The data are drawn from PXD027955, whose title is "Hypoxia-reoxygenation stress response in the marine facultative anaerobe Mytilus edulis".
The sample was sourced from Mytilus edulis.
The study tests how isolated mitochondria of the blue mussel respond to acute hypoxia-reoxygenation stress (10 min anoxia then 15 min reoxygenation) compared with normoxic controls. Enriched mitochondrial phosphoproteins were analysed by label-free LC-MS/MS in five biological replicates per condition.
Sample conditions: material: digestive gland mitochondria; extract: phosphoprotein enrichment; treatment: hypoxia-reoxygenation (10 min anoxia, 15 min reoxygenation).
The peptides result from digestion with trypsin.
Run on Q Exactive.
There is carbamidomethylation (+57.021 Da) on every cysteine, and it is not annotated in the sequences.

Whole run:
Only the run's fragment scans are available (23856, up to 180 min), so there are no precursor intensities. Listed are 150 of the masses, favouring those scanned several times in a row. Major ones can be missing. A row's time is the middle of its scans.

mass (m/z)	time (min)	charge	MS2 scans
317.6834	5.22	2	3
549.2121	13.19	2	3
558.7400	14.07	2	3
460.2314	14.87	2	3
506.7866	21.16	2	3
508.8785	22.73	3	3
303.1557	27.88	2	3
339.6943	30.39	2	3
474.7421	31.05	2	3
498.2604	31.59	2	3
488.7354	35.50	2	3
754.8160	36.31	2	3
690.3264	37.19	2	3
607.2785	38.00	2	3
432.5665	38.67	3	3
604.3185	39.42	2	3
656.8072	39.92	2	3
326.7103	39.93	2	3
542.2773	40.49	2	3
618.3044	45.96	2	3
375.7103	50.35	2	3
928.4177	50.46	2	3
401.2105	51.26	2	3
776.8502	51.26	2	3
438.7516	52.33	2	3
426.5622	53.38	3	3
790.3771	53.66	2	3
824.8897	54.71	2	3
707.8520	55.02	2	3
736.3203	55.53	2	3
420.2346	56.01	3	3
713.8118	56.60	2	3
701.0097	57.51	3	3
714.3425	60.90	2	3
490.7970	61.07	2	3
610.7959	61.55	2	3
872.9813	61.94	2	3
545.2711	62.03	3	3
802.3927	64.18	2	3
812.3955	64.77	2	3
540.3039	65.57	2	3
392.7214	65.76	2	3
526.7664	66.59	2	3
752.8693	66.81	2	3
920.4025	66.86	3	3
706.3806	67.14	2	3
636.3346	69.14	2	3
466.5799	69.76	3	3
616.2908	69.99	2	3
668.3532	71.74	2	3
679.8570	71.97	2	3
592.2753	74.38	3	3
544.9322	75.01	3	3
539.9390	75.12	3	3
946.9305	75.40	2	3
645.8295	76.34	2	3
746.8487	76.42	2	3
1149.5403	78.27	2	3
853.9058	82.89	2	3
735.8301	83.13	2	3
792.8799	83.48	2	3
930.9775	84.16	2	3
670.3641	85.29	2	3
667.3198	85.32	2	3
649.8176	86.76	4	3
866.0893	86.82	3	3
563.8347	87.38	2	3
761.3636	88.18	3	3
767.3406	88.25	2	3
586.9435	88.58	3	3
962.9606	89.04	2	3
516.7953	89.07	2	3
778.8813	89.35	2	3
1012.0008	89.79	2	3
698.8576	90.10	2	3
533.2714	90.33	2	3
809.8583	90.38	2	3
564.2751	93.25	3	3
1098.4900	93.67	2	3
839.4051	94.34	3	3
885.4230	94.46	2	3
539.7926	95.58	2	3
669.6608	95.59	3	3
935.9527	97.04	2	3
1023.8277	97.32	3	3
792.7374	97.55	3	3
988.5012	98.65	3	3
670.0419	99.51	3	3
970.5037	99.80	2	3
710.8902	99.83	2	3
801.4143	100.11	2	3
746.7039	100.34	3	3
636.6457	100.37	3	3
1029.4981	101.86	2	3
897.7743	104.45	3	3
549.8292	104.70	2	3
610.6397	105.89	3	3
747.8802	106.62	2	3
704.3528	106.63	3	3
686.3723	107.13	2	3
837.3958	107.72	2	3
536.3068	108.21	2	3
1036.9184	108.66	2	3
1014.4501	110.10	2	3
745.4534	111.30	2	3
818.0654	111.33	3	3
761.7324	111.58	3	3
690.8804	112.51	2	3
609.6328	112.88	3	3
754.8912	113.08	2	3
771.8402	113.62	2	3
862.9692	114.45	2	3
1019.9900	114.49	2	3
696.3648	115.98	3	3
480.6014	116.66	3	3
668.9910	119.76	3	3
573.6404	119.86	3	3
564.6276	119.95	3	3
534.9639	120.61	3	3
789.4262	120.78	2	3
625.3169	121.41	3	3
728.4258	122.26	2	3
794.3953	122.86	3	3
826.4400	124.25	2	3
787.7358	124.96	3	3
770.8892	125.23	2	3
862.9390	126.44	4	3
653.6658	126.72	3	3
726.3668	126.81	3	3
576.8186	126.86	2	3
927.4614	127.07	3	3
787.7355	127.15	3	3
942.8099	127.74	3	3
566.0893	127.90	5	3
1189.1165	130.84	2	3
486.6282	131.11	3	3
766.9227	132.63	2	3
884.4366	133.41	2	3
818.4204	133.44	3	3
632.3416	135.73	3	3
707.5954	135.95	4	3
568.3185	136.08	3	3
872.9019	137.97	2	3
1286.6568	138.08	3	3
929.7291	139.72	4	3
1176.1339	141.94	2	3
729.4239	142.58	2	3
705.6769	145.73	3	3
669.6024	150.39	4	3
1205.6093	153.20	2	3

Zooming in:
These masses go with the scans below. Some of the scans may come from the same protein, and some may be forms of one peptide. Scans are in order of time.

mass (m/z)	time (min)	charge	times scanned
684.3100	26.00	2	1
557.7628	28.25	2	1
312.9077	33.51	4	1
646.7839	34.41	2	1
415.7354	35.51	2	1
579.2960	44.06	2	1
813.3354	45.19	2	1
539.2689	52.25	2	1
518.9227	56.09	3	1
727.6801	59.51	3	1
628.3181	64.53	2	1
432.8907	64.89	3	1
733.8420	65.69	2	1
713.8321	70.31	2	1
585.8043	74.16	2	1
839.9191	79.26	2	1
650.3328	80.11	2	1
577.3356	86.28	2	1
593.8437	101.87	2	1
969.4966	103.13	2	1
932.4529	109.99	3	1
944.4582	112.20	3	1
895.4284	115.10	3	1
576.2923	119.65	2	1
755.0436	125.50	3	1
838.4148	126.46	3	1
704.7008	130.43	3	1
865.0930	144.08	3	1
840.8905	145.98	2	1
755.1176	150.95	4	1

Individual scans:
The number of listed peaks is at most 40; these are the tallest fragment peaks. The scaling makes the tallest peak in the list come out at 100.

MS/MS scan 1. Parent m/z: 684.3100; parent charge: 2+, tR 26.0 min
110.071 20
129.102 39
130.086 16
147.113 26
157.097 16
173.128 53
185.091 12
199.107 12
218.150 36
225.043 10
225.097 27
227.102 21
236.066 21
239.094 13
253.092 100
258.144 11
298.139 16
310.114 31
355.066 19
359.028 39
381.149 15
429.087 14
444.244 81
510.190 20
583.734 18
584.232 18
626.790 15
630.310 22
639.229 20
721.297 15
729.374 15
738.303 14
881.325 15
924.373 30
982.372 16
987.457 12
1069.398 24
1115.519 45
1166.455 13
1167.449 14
Sequences that fit:
#1 DHGAEEVGEPEAK	99%
Fragment annotation: 110.071 is imm. H, 129.102 is y1-H2O, 130.086 is y1-NH3, 147.113 is y1, 157.097 is int VG, 199.107 is int EP-CO, 218.150 is y2, 225.097 is a2, 227.102 is int EP, 253.092 is b2, 298.139 is int PEA, 310.114 is b3, 381.149 is b4, 444.244 is y4, 510.190 is b5, 626.790 is y12++, 630.310 is y6, 639.229 is b6, 729.374 is y7, 738.303 is b7, 924.373 is b9, 987.457 is y9, 1115.519 is y11

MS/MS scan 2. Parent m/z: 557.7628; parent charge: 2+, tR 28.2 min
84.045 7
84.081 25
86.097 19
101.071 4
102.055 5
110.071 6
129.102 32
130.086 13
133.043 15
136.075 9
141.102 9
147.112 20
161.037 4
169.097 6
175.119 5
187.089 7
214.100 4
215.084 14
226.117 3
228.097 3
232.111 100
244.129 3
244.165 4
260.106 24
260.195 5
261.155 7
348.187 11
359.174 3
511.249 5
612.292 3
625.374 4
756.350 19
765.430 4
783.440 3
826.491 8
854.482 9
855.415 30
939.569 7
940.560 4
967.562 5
Sequences that fit:
#1 CVVGSTYSNK	99%
Fragment annotation: 84.081 is imm. K-NH3, 129.102 is y1-H2O, 130.086 is y1-NH3, 133.043 is a1, 136.075 is imm. Y, 147.112 is y1, 232.111 is a2, 244.129 is y2-NH3, 260.106 is b2, 261.155 is y2, 348.187 is y3, 359.174 is b3, 511.249 is y4, 612.292 is y5, 756.350 is y7, 855.415 is y8

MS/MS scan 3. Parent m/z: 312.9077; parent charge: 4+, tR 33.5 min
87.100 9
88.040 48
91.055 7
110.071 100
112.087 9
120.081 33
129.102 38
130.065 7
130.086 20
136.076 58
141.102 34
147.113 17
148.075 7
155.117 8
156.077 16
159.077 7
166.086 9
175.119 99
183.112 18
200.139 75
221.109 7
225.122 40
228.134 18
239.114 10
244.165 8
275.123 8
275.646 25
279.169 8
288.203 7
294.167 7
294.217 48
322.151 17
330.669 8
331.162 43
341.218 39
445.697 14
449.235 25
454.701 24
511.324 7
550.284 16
Sequences that fit:
#1 NILDDQTHHR	99%
Fragment annotation: 88.040 is imm. D, 110.071 is imm. H, 112.087 is imm. R-NH3, 175.119 is y1, 200.139 is a2, 225.122 is y3++, 228.134 is b2, 239.114 is int TH, 275.123 is int HH, 275.646 is y4++, 294.167 is y2-H2O, 330.669 is y5-H2O++, 331.162 is y5-NH3++, 341.218 is b3, 445.697 is y7-H2O++, 449.235 is y3, 454.701 is y7++, 550.284 is y4

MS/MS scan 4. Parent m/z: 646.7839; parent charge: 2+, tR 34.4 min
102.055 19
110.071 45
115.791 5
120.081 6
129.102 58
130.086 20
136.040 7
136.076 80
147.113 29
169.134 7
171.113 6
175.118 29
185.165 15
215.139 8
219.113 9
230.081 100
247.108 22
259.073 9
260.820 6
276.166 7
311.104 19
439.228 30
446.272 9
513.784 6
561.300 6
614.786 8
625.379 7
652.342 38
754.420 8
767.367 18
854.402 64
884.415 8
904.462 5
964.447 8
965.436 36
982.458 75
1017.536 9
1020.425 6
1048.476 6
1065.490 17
Sequences that fit:
#1 YM[Oxidation]QSDNVYTR	99%
Fragment annotation: 136.076 is imm. Y, 175.118 is y1, 247.108 is b2-CH4SO, 276.166 is y2, 311.104 is b2, 439.228 is y3, 652.342 is y5, 767.367 is y6, 854.402 is y7, 964.447 is y8-H2O, 965.436 is y8-NH3, 982.458 is y8, 1065.490 is y9-CH4SO

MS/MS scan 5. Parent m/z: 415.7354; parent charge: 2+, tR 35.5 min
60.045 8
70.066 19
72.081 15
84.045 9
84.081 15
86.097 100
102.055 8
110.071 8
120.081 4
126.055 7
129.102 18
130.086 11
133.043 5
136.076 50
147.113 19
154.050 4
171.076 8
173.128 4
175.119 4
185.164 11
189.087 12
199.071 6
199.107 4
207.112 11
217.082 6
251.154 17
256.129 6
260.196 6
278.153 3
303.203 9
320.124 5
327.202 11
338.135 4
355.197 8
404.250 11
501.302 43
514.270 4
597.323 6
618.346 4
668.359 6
Sequences that fit:
#1 ESIPTGVK	99%
Fragment annotation: 60.045 is imm. S, 70.066 is imm. P, 72.081 is imm. V, 84.045 is imm. E-H2O, 84.081 is imm. K-NH3, 86.097 is imm. L/I, 102.055 is a1, 129.102 is y1-H2O, 130.086 is y1-NH3, 147.113 is y1, 189.087 is a2, 199.071 is b2-H2O, 199.107 is int PT, 217.082 is b2, 251.154 is y5++, 256.129 is int PTG, 303.203 is y3, 355.197 is int PTGV, 404.250 is y4, 501.302 is y5

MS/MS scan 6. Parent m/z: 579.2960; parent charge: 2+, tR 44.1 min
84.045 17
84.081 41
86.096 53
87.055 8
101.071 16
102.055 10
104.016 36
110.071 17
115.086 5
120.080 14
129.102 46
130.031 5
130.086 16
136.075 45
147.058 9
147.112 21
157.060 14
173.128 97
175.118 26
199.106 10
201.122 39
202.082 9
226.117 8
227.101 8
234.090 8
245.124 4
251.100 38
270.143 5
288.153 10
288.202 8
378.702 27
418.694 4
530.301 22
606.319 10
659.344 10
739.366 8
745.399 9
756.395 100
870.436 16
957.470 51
Sequences that fit:
#1 SLSNPENQLR	90%
Fragment annotation: 84.045 is imm. E-H2O, 86.096 is imm. L/I, 87.055 is imm. N, 101.071 is imm. Q, 102.055 is imm. E, 173.128 is a2, 175.118 is y1, 199.106 is int PE-CO, 201.122 is b2, 202.082 is int SN, 227.101 is int PE, 270.143 is b3-H2O, 288.153 is b3, 288.202 is y2, 378.702 is y6++, 530.301 is y4, 659.344 is y5, 739.366 is y6-NH3, 756.395 is y6, 870.436 is y7, 957.470 is y8

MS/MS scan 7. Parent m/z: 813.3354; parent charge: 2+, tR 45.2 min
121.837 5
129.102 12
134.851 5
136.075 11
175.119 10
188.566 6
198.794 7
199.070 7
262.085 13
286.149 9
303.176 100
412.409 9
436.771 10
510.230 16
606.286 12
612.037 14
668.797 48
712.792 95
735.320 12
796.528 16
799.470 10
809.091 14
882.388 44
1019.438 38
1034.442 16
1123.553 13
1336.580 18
Sequences that fit:
#1 CEPGYHFESTDQR	99%
Fragment annotation: 136.075 is imm. Y, 175.119 is y1, 262.085 is a2, 286.149 is y2-NH3, 303.176 is y2, 510.230 is y8++, 606.286 is y5, 668.797 is y11++, 735.320 is y6, 882.388 is y7, 1019.438 is y8, 1336.580 is y11

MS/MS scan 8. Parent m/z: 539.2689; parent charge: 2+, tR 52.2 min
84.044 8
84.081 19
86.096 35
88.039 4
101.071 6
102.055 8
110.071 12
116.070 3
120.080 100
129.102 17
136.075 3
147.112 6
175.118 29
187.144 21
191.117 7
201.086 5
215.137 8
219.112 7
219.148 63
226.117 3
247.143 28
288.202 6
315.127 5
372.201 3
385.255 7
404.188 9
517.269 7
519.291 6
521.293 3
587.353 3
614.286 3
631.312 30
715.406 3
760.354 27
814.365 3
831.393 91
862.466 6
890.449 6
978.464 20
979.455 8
Sequences that fit:
#1 VFAENLNDR	99%
Fragment annotation: 84.044 is imm. E-H2O, 86.096 is imm. L/I, 88.039 is imm. D, 102.055 is imm. E, 120.080 is imm. F, 175.118 is y1, 191.117 is int FA-CO, 201.086 is int AE, 219.112 is int FA, 219.148 is a2, 247.143 is b2, 315.127 is int AEN, 404.188 is y3, 517.269 is y4, 614.286 is y5-NH3, 631.312 is y5, 760.354 is y6, 814.365 is y7-NH3, 831.393 is y7, 978.464 is y8

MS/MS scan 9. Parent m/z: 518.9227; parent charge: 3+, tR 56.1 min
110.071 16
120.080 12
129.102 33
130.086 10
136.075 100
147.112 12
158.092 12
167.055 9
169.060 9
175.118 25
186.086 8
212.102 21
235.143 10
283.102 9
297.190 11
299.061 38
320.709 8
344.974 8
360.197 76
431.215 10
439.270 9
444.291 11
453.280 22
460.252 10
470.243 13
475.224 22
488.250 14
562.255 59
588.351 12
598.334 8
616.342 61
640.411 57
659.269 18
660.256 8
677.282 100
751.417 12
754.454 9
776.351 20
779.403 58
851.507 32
Sequences that fit:
#1 KGPGLYYVDSDGQR	99%
Fragment annotation: 136.075 is imm. Y, 158.092 is y1-NH3, 175.118 is y1, 186.086 is int GQ, 212.102 is int GPG, 360.197 is y3, 453.280 is b5, 475.224 is y4, 488.250 is b9-H2O++, 562.255 is y5, 588.351 is a6, 598.334 is b6-H2O, 616.342 is b6, 659.269 is y6-H2O, 660.256 is y6-NH3, 677.282 is y6, 776.351 is y7, 779.403 is b7

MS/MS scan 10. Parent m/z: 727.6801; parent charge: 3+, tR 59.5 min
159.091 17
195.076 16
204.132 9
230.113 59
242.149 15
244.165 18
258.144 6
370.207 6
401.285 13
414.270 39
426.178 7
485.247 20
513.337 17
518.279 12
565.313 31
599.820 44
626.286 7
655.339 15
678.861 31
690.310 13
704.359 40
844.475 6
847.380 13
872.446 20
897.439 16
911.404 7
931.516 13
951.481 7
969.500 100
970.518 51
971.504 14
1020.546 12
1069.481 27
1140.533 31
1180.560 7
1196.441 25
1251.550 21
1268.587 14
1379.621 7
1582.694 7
Sequences that fit:
#1 TQIQQWQQAGDNQHELEK	90%
Fragment annotation: 159.091 is imm. W, 230.113 is b2, 258.144 is y2-H2O, 370.207 is int QIQ, 518.279 is y4, 626.286 is y11-NH3++, 655.339 is y5, 690.310 is y12-NH3++, 847.380 is y14-NH3++, 897.439 is y7, 911.404 is y15-NH3++, 1069.481 is y9, 1140.533 is y10, 1251.550 is y11-NH3, 1268.587 is y11, 1379.621 is y12-NH3, 1582.694 is y13

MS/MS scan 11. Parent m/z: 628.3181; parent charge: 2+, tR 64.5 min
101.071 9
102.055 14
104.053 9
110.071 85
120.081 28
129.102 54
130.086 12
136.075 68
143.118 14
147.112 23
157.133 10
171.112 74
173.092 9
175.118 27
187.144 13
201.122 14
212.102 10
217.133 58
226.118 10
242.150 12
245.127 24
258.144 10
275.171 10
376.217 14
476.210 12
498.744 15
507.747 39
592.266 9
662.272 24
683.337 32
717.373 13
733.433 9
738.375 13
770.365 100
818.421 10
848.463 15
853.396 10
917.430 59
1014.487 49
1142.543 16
Sequences that fit:
#1 IGAPFSGSYTGAK	99%
Fragment annotation: 120.081 is imm. F, 129.102 is y1-H2O, 130.086 is y1-NH3, 136.075 is imm. Y, 143.118 is a2, 147.112 is y1, 171.112 is b2, 201.122 is y2-NH3, 217.133 is int PF-CO, 226.118 is int GAP, 242.150 is b3, 245.127 is int PF, 258.144 is y3-NH3, 275.171 is y3, 376.217 is y4, 476.210 is int PFSGS, 498.744 is y10-H2O++, 507.747 is y10++, 683.337 is y7, 770.365 is y8, 917.430 is y9, 1014.487 is y10, 1142.543 is y12

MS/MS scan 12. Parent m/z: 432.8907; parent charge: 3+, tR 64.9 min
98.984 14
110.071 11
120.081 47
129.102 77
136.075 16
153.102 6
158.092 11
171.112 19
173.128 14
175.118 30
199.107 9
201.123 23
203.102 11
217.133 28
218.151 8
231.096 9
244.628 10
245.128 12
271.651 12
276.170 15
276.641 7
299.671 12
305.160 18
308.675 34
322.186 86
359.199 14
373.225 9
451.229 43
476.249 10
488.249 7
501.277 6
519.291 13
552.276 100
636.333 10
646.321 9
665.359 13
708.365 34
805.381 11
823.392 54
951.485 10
Sequences that fit:
#1 TPFKN[Deamidated]GVTEFR	99%
Fragment annotation: 120.081 is imm. F, 158.092 is y1-NH3, 171.112 is a2, 173.128 is int VT-CO, 175.118 is y1, 199.107 is b2, 201.123 is int VT, 203.102 is int TE-CO, 217.133 is int PF-CO, 231.096 is int TE, 245.128 is int PF, 276.170 is int FK, 276.641 is y4++, 305.160 is y2-NH3, 322.186 is y2, 373.225 is int PFK, 451.229 is y3, 476.249 is y8++, 488.249 is int PFKN[Deamidated], 552.276 is y4, 646.321 is b6, 708.365 is y6, 805.381 is y7-H2O, 823.392 is y7, 951.485 is y8

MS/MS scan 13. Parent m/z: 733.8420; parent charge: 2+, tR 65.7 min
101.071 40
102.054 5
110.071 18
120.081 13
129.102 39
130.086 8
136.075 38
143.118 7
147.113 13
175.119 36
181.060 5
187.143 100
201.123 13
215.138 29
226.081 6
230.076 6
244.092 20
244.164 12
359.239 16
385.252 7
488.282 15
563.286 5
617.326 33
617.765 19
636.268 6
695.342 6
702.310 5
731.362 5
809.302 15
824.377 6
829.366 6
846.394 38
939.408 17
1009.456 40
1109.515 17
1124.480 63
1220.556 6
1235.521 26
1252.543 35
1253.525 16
Sequences that fit:
#1 TLQDYNDEEALR	99%
Fragment annotation: 101.071 is imm. Q, 102.054 is imm. E, 136.075 is imm. Y, 175.119 is y1, 187.143 is a2, 215.138 is b2, 230.076 is int ND, 244.092 is int QD, 359.239 is y3, 488.282 is y4, 617.326 is y5, 617.765 is y10-H2O++, 829.366 is y7-NH3, 846.394 is y7, 1009.456 is y8, 1124.480 is y9, 1235.521 is y10-NH3, 1252.543 is y10

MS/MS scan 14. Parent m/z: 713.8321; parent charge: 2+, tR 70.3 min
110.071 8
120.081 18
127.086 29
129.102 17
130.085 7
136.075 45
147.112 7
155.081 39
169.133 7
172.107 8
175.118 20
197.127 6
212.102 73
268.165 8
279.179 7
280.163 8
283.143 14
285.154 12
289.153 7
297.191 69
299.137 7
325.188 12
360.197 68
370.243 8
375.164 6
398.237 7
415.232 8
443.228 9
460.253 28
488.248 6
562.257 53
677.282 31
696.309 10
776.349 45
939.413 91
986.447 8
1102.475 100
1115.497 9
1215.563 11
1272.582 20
Against scan 9, this peptide measures about 128.10 Da lighter. Shared peaks include scan 9's y1, y3, y5, y6 and y7. Shifted by that mass: that scan's b5 to 325.188 (b4 here), b6 to 488.248 (b5 here).
Sequences that fit:
#1 GPGLYYVDSDGQR	99%
Fragment annotation: 127.086 is a2, 136.075 is imm. Y, 155.081 is b2, 175.118 is y1, 212.102 is b3, 268.165 is int PGL, 297.191 is a4, 325.188 is b4, 360.197 is y3, 460.253 is a5, 488.248 is b5, 562.257 is y5, 677.282 is y6, 776.349 is y7, 939.413 is y8, 1102.475 is y9, 1215.563 is y10, 1272.582 is y11

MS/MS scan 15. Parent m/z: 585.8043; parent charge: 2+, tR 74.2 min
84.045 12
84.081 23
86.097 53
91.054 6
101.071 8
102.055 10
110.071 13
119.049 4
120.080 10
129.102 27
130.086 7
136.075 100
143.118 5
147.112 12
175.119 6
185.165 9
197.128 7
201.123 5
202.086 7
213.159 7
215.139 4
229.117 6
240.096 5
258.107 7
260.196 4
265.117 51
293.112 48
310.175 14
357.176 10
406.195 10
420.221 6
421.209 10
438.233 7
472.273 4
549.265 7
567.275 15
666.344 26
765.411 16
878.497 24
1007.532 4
Sequences that fit:
#1 YELVVEQYK	99%
Fragment annotation: 84.045 is imm. E-H2O, 84.081 is imm. K-NH3, 86.097 is imm. L/I, 101.071 is imm. Q, 102.055 is imm. E, 129.102 is y1-H2O, 130.086 is y1-NH3, 136.075 is imm. Y, 147.112 is y1, 185.165 is int LV-CO, 201.123 is int VE-CO, 213.159 is int LV, 229.117 is int VE, 240.096 is int EQ-H2O, 258.107 is int EQ, 265.117 is a2, 293.112 is b2, 310.175 is y2, 357.176 is int VEQ, 406.195 is b3, 420.221 is y3-H2O, 421.209 is y3-NH3, 438.233 is y3, 549.265 is y4-H2O, 567.275 is y4, 666.344 is y5, 765.411 is y6, 878.497 is y7, 1007.532 is y8

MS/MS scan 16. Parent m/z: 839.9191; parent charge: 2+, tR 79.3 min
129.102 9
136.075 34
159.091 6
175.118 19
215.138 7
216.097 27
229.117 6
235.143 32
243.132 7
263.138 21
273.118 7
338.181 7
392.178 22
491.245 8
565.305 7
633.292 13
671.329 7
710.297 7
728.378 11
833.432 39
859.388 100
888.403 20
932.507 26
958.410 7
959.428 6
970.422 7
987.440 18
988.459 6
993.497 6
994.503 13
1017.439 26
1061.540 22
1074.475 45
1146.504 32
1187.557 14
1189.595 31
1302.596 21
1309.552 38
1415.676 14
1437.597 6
Sequences that fit:
#1 VYLDLSQPENSEQR isolated at M+1	90%
Fragment annotation: 136.075 is imm. Y, 175.118 is y1, 216.097 is int SQ, 229.117 is int LD, 235.143 is a2, 263.138 is b2, 392.178 is int YLD, 491.245 is b4, 633.292 is y5, 859.388 is y7, 970.422 is y8-NH3, 987.440 is y8, 1074.475 is y9, 1187.557 is y10, 1302.596 is y11, 1415.676 is y12

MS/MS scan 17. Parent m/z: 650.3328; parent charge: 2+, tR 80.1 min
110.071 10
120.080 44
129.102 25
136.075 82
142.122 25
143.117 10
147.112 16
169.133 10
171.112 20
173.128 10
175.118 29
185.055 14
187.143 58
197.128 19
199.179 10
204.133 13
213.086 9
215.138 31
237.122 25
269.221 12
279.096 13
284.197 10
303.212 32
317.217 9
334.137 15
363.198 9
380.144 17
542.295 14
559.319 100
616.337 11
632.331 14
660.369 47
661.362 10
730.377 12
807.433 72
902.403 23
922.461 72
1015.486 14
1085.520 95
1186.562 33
Sequences that fit:
#1 ITYDFTPVSTR	99%
Fragment annotation: 120.080 is imm. F, 136.075 is imm. Y, 175.118 is y1, 187.143 is a2, 197.128 is b2-H2O, 215.138 is b2, 279.096 is int YD, 363.198 is y3, 380.144 is int TYD, 542.295 is y5-NH3, 559.319 is y5, 660.369 is y6, 807.433 is y7, 922.461 is y8, 1085.520 is y9, 1186.562 is y10

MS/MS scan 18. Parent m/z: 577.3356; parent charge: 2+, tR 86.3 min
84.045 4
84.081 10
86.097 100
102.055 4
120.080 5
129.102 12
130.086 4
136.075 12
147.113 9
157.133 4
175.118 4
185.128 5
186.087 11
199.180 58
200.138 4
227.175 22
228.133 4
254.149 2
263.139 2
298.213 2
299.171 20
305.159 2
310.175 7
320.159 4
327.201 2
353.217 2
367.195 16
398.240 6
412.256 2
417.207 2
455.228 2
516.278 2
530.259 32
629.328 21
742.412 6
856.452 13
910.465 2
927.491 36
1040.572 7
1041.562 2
Sequences that fit:
#1 LLANIVYGYK	99%
Fragment annotation: 84.081 is imm. K-NH3, 86.097 is imm. L/I, 129.102 is y1-H2O, 130.086 is y1-NH3, 136.075 is imm. Y, 147.113 is y1, 157.133 is int LA-CO, 185.128 is int LA, 186.087 is int AN, 199.180 is a2, 200.138 is int NI-CO, 227.175 is b2, 228.133 is int NI, 263.139 is int VY, 298.213 is b3, 299.171 is int LAN, 310.175 is y2, 320.159 is int VYG, 327.201 is int NIV, 367.195 is y3, 398.240 is int ANIV, 412.256 is b4, 530.259 is y4, 629.328 is y5, 742.412 is y6, 856.452 is y7, 910.465 is y8-NH3, 927.491 is y8, 1040.572 is y9

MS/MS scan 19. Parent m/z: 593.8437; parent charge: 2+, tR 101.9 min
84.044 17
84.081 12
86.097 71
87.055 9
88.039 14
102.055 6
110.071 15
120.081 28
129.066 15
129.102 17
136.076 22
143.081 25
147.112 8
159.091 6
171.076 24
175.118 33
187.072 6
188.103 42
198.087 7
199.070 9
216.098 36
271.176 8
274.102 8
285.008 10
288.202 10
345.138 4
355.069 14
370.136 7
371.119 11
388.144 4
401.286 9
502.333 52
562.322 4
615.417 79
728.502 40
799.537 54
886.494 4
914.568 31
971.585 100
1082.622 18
Sequences that fit:
#1 NTGDALITILR	99%
Fragment annotation: 86.097 is imm. L/I, 87.055 is a1, 88.039 is imm. D, 175.118 is y1, 187.072 is int DA, 188.103 is a2, 198.087 is b2-H2O, 199.070 is b2-NH3, 216.098 is b2, 271.176 is y2-NH3, 274.102 is int TGD, 288.202 is y2, 345.138 is int TGDA, 370.136 is b4-H2O, 371.119 is b4-NH3, 388.144 is b4, 401.286 is y3, 502.333 is y4, 615.417 is y5, 728.502 is y6, 799.537 is y7, 914.568 is y8, 971.585 is y9

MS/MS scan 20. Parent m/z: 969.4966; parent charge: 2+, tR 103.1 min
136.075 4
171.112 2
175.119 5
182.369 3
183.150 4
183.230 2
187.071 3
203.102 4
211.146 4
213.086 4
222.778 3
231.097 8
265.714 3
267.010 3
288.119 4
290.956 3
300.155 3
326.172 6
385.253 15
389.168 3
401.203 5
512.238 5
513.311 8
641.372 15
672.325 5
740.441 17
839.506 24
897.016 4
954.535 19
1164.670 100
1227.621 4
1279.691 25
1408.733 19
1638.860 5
Sequences that fit:
#1 LGETEEDPIDVVQGAPIR	99%
Fragment annotation: 171.112 is b2, 175.119 is y1, 183.150 is int PI-CO, 187.071 is int GE, 203.102 is int ET-CO, 211.146 is int PI, 213.086 is int DP, 231.097 is int ET, 288.119 is int GET, 300.155 is b3, 326.172 is int DPI, 385.253 is y3, 401.203 is b4, 512.238 is b5-H2O, 513.311 is y5, 641.372 is y6, 740.441 is y7, 839.506 is y8, 954.535 is y9, 1164.670 is y11, 1279.691 is y12, 1408.733 is y13

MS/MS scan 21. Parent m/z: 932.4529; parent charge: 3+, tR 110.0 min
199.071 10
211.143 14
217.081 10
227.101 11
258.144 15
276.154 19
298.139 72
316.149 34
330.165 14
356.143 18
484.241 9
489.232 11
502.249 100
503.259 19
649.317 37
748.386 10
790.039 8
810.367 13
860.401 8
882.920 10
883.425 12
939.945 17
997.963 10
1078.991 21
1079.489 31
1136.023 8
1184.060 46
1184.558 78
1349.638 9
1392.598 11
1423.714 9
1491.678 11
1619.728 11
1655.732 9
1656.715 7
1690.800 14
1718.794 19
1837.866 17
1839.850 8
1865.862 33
Sequences that fit:
#1 VSELPIYDNPEDRYEVQVFPEEK	90%
Fragment annotation: 199.071 is int SE-H2O, 211.143 is int LP, 217.081 is int SE, 227.101 is int PE, 258.144 is y2-H2O, 276.154 is y2, 298.139 is b3-H2O, 316.149 is b3, 330.165 is int SEL, 356.143 is int PEE, 484.241 is y4-H2O, 489.232 is int PIYD, 502.249 is y4, 649.317 is y5, 748.386 is y6, 882.920 is y14++, 883.425 is y14++ isotope, 939.945 is y15++, 1078.991 is y17++, 1079.489 is y17++ isotope, 1184.060 is y19++, 1184.558 is y19++ isotope, 1423.714 is y11

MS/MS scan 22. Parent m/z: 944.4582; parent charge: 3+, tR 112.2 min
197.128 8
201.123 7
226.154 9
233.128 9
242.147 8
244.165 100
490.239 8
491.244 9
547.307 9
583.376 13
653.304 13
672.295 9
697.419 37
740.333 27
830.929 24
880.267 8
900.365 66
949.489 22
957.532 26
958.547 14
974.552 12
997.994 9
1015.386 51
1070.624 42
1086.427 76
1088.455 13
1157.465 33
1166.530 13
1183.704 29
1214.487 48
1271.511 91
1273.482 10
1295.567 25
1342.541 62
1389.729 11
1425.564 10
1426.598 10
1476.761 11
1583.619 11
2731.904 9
Sequences that fit:
#1 KVIEINPYLLGTM[Oxidation]AGGAADCSYWER isolated at M+1	99%
Fragment annotation: 490.239 is y3, 583.376 is b5, 653.304 is y4, 697.419 is b6, 740.333 is y5, 900.365 is y6, 957.532 is b8, 1015.386 is y7, 1070.624 is b9, 1086.427 is y8, 1157.465 is y9, 1183.704 is b10, 1214.487 is y10, 1271.511 is y11, 1342.541 is y12

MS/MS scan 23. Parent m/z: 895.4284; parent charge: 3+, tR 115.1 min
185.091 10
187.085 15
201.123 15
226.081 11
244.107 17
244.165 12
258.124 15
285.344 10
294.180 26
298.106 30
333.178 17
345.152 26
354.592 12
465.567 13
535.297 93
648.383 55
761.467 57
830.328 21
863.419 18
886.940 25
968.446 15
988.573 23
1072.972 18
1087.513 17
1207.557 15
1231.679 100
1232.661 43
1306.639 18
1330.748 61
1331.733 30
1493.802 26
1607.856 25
Sequences that fit:
#1 SAWAGYYDYNYVDQNLIIGPHPK	90%
Fragment annotation: 244.165 is y2, 258.124 is int AW, 345.152 is b3, 535.297 is y5, 648.383 is y6, 761.467 is y7, 1231.679 is y11, 1330.748 is y12, 1493.802 is y13, 1607.856 is y14

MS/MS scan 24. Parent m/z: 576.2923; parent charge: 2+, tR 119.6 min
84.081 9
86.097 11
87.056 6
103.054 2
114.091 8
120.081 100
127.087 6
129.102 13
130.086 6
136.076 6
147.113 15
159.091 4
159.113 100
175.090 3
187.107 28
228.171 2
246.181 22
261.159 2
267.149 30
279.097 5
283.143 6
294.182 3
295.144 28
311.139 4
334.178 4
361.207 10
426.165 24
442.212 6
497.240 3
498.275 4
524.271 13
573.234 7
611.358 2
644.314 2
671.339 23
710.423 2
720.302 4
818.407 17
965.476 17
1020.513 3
Sequences that fit:
#1 SVFFFYDVK	99%
Fragment annotation: 84.081 is imm. K-NH3, 120.081 is imm. F, 129.102 is y1-H2O, 130.086 is y1-NH3, 136.076 is imm. Y, 147.113 is y1, 159.113 is a2, 187.107 is b2, 228.171 is y2-H2O, 246.181 is y2, 267.149 is int FF-CO, 279.097 is int YD, 283.143 is int FY-CO, 295.144 is int FF, 311.139 is int FY, 334.178 is b3, 361.207 is y3, 426.165 is int FYD, 442.212 is int FFF, 524.271 is y4, 573.234 is int FFYD, 671.339 is y5, 818.407 is y6, 965.476 is y7

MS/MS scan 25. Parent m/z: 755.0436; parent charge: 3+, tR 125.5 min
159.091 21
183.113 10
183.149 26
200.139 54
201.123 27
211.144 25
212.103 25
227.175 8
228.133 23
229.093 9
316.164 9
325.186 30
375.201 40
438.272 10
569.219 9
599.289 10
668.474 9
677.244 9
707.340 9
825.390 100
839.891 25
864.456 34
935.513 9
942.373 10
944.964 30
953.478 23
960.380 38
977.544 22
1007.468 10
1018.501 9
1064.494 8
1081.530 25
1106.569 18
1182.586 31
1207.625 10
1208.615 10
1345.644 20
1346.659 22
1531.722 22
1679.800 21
Sequences that fit:
#1 NLFPLFGEYTQKPENYFR	99%
Fragment annotation: 183.149 is int PL-CO, 200.139 is a2, 211.144 is int PL, 228.133 is b2, 375.201 is b3, 599.289 is y4, 707.340 is int PLFGEY, 825.390 is y6, 839.891 is y13++, 944.964 is y15++, 953.478 is y7, 1018.501 is y16++, 1064.494 is b9-NH3, 1081.530 is b9, 1182.586 is b10, 1345.644 is y10, 1346.659 is y10 isotope, 1531.722 is y12

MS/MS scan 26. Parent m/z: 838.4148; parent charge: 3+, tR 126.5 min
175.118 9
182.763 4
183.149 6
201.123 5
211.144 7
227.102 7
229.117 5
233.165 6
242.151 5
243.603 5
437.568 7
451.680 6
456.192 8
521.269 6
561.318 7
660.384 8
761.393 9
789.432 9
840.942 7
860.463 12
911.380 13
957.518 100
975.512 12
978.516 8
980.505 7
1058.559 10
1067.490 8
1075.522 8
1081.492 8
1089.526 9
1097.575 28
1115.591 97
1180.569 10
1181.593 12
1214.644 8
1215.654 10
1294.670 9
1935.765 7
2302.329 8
Sequences that fit:
#1 LFM[Oxidation]GCTAGGIGAFVGTPAEVCLIR	90%
Fragment annotation: 175.118 is y1, 201.123 is int EV-CO, 229.117 is int EV, 233.165 is a2, 242.151 is int IGA, 521.269 is y9-NH3++, 561.318 is y4, 660.384 is y5, 789.432 is y6, 860.463 is y7, 911.380 is b9, 957.518 is y8, 1058.559 is y9, 1081.492 is b11, 1097.575 is y10-H2O, 1115.591 is y10, 1214.644 is y11, 1215.654 is y11 isotope

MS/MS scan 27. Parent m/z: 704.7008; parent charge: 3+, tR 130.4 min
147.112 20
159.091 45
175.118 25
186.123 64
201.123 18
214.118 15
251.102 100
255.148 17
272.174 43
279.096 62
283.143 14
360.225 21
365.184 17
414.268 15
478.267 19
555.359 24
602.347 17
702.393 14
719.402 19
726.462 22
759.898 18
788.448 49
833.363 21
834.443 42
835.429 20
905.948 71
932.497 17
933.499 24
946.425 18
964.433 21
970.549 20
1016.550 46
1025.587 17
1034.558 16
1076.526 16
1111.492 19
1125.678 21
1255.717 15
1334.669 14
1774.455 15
Sequences that fit:
#1 FATQAACTILTVDQIIM[Oxidation]AK isolated at M+1	90%
Fragment annotation: 147.112 is y1, 201.123 is y2-NH3, 365.184 is y3, 414.268 is y4-CH4SO, 478.267 is y4, 702.393 is y6-NH3, 719.402 is y6, 833.363 is b8-H2O, 834.443 is y7, 933.499 is y8, 970.549 is y9-CH4SO, 1016.550 is y9-H2O, 1034.558 is y9

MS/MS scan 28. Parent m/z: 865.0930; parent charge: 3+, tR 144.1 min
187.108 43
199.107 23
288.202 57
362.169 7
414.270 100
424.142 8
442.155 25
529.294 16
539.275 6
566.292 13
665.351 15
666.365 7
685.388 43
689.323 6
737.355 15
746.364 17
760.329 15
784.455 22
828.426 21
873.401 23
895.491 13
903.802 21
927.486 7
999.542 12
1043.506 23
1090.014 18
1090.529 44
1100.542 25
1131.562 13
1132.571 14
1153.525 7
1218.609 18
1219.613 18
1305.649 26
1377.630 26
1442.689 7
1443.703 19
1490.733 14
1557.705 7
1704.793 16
Sequences that fit:
#1 DVPTPTYLFDHSSGFVYVYDLR isolated at M+2	99%
Fragment annotation: 187.108 is a2, 288.202 is y2, 362.169 is int PTY, 566.292 is y4, 665.351 is y5, 828.426 is y6, 873.401 is b16-H2O++, 927.486 is y7, 1090.014 is y18++, 1131.562 is y9, 1132.571 is y9 isotope, 1218.609 is y10, 1219.613 is y10 isotope, 1305.649 is y11, 1442.689 is y12, 1443.703 is y12 isotope, 1557.705 is y13, 1704.793 is y14

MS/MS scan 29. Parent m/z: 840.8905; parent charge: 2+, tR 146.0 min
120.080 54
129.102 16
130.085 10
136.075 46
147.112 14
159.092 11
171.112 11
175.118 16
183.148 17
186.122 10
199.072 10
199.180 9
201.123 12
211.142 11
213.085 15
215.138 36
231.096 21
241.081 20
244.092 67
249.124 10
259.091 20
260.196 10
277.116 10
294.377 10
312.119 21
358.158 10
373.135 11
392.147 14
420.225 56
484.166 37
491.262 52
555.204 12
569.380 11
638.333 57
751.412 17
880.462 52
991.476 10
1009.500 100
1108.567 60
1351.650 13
Sequences that fit:
#1 EEAGDAVEELFACLK	99%
Fragment annotation: 120.080 is imm. F, 129.102 is y1-H2O, 130.085 is y1-NH3, 147.112 is y1, 171.112 is int AV, 231.096 is a2, 241.081 is b2-H2O, 244.092 is int AGD, 259.091 is b2, 260.196 is y2, 312.119 is b3-H2O, 358.158 is int VEE, 373.135 is int EAGD, 420.225 is y3, 484.166 is b5-H2O, 491.262 is y4, 555.204 is b6-H2O, 638.333 is y5, 751.412 is y6, 880.462 is y7, 1009.500 is y8, 1108.567 is y9, 1351.650 is y12

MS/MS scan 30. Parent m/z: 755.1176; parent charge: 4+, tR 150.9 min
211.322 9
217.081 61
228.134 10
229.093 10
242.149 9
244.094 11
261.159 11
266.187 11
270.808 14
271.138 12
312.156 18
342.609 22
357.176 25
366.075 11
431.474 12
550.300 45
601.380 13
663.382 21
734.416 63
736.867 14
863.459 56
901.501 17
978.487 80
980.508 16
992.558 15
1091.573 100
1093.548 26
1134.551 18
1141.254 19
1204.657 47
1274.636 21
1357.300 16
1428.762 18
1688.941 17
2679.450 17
Sequences that fit:
#1 TDLQDIM[Oxidation]NDEHIFSHLIDEAILFDR isolated at M+1	85%
Fragment annotation: 217.081 is b2, 242.149 is int LQ, 244.094 is int QD, 261.159 is int IF, 312.156 is b3-H2O, 357.176 is int DLQ, 550.300 is y4, 663.382 is y5, 734.416 is y6, 863.459 is y7, 978.487 is y8, 1091.573 is y9, 1204.657 is y10

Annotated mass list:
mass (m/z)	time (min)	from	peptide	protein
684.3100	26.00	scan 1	DHGAEEVGEPEAK	SHP1 (A0A8S3TZW6)
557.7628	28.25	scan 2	CVVGSTYSNK	Uncharacterized protein (A0A8S3Q620)
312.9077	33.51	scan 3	NILDDQTHHR	TMED7 (A0A8S3UD45)
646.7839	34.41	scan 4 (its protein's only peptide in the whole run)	YM[Oxidation]QSDNVYTR	PPP4R1 (A0A8S3SFX2) (rests on one peptide)
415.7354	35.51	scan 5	ESIPTGVK	Mitochondrial 2-oxoglutarate/malate carrier protein (A0A8S3S3E6)
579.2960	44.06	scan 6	SLSNPENQLR	RINT1 (A0A8S3V1R8)
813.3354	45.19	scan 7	CEPGYHFESTDQR	Uncharacterized protein (A0A8S3Q620)
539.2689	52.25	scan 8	VFAENLNDR	TMED7 (A0A8S3UD45)
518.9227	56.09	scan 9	KGPGLYYVDSDGQR	Proteasome subunit beta (A0A8S3RX24)
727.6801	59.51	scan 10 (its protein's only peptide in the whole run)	TQIQQWQQAGDNQHELEK	Signal transducer and activator of transcription (A0A8S3PW93) (rests on one peptide)
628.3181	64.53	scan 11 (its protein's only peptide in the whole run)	IGAPFSGSYTGAK	DHRS7 (A0A8S3TBF9) (rests on one peptide)
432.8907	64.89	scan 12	TPFKN[Deamidated]GVTEFR	MICOS complex subunit (A0A8S3UHE8)
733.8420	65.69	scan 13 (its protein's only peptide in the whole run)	TLQDYNDEEALR	CCKAR (A0A8S3QZI1) (rests on one peptide)
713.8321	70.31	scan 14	GPGLYYVDSDGQR	Proteasome subunit beta (A0A8S3RX24)
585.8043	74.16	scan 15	YELVVEQYK	Uncharacterized protein (A0A8S3Q620)
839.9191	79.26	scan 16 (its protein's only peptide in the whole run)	VYLDLSQPENSEQR isolated at M+1	ADP-ribosyl cyclase/cyclic ADP-ribose hydrolase (A0A8S3QEN3) (rests on one peptide)
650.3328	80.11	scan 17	ITYDFTPVSTR	Tetraspanin (A0A8S3R0P9)
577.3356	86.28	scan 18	LLANIVYGYK	Proteasome subunit beta (A0A8S3RX24)
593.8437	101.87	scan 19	NTGDALITILR	Mitochondrial 2-oxoglutarate/malate carrier protein (A0A8S3S3E6)
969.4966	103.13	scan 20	LGETEEDPIDVVQGAPIR	SHP1 (A0A8S3TZW6)
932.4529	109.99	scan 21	VSELPIYDNPEDRYEVQVFPEEK	MICOS complex subunit (A0A8S3UHE8)
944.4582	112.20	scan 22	KVIEINPYLLGTM[Oxidation]AGGAADCSYWER isolated at M+1	Proteasome subunit beta (A0A8S3RX24)
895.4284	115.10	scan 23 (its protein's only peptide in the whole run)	SAWAGYYDYNYVDQNLIIGPHPK	FAD-dependent oxidoreductase domain-containing protein 1 (A0A8S3VHI8) (rests on one peptide)
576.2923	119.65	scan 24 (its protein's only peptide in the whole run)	SVFFFYDVK	Uncharacterized protein (A0A8S3QV53) (rests on one peptide)
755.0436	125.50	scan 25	NLFPLFGEYTQKPENYFR	RINT1 (A0A8S3V1R8)
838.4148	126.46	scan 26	LFM[Oxidation]GCTAGGIGAFVGTPAEVCLIR	Mitochondrial 2-oxoglutarate/malate carrier protein (A0A8S3S3E6)
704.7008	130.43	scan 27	FATQAACTILTVDQIIM[Oxidation]AK isolated at M+1	T-complex protein 1 subunit theta (A0A8S3RFK0)
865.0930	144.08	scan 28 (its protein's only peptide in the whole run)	DVPTPTYLFDHSSGFVYVYDLR isolated at M+2	Uncharacterized protein (A0A8S3QV53) (rests on one peptide)
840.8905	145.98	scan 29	EEAGDAVEELFACLK	Uncharacterized protein (A0A8S3Q620)
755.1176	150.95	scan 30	TDLQDIM[Oxidation]NDEHIFSHLIDEAILFDR isolated at M+1	RINT1 (A0A8S3V1R8)

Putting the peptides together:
- Scans 1 and 20: 2 peptides of SHP1 (MEDL_49319, A0A8S3TZW6). These scans cover residues 135-147 and 163-180 of its 376 residues.
- Scans 2, 7, 15 and 29: 4 peptides of Uncharacterized protein (MEDL_5060, A0A8S3Q620). These scans cover residues 87-99, 122-131, 290-298 and 318-332 of its 482 residues.
- Scans 3 and 8: 2 peptides of TMED7 (MEDL_52499, A0A8S3UD45). These scans cover residues 113-122 and 130-138 of its 173 residues.
- Scans 5, 19 and 26: 3 peptides of Mitochondrial 2-oxoglutarate/malate carrier protein (MEDL_28930, A0A8S3S3E6). These scans cover residues 5-12, 51-61 and 112-135 of its 306 residues.
- Scans 6, 25 and 30: 3 peptides of RINT1 (MEDL_60524, A0A8S3V1R8). These scans cover residues 320-344, 429-438 and 637-654 of its 717 residues.
- Scans 9, 14, 18 and 22: 4 peptides of Proteasome subunit beta (MEDL_25257, A0A8S3RX24). These scans cover residues 101-125, 150-159 and 175-188 of its 275 residues.
- Scans 12 and 21: 2 peptides of MICOS complex subunit (MEDL_54355, A0A8S3UHE8). These scans cover residues 15-48 of its 575 residues.
- Scans 24 and 28: 2 peptides of Uncharacterized protein (MEDL_13645, A0A8S3QV53). These scans cover residues 47-55 and 60-81 of its 201 residues.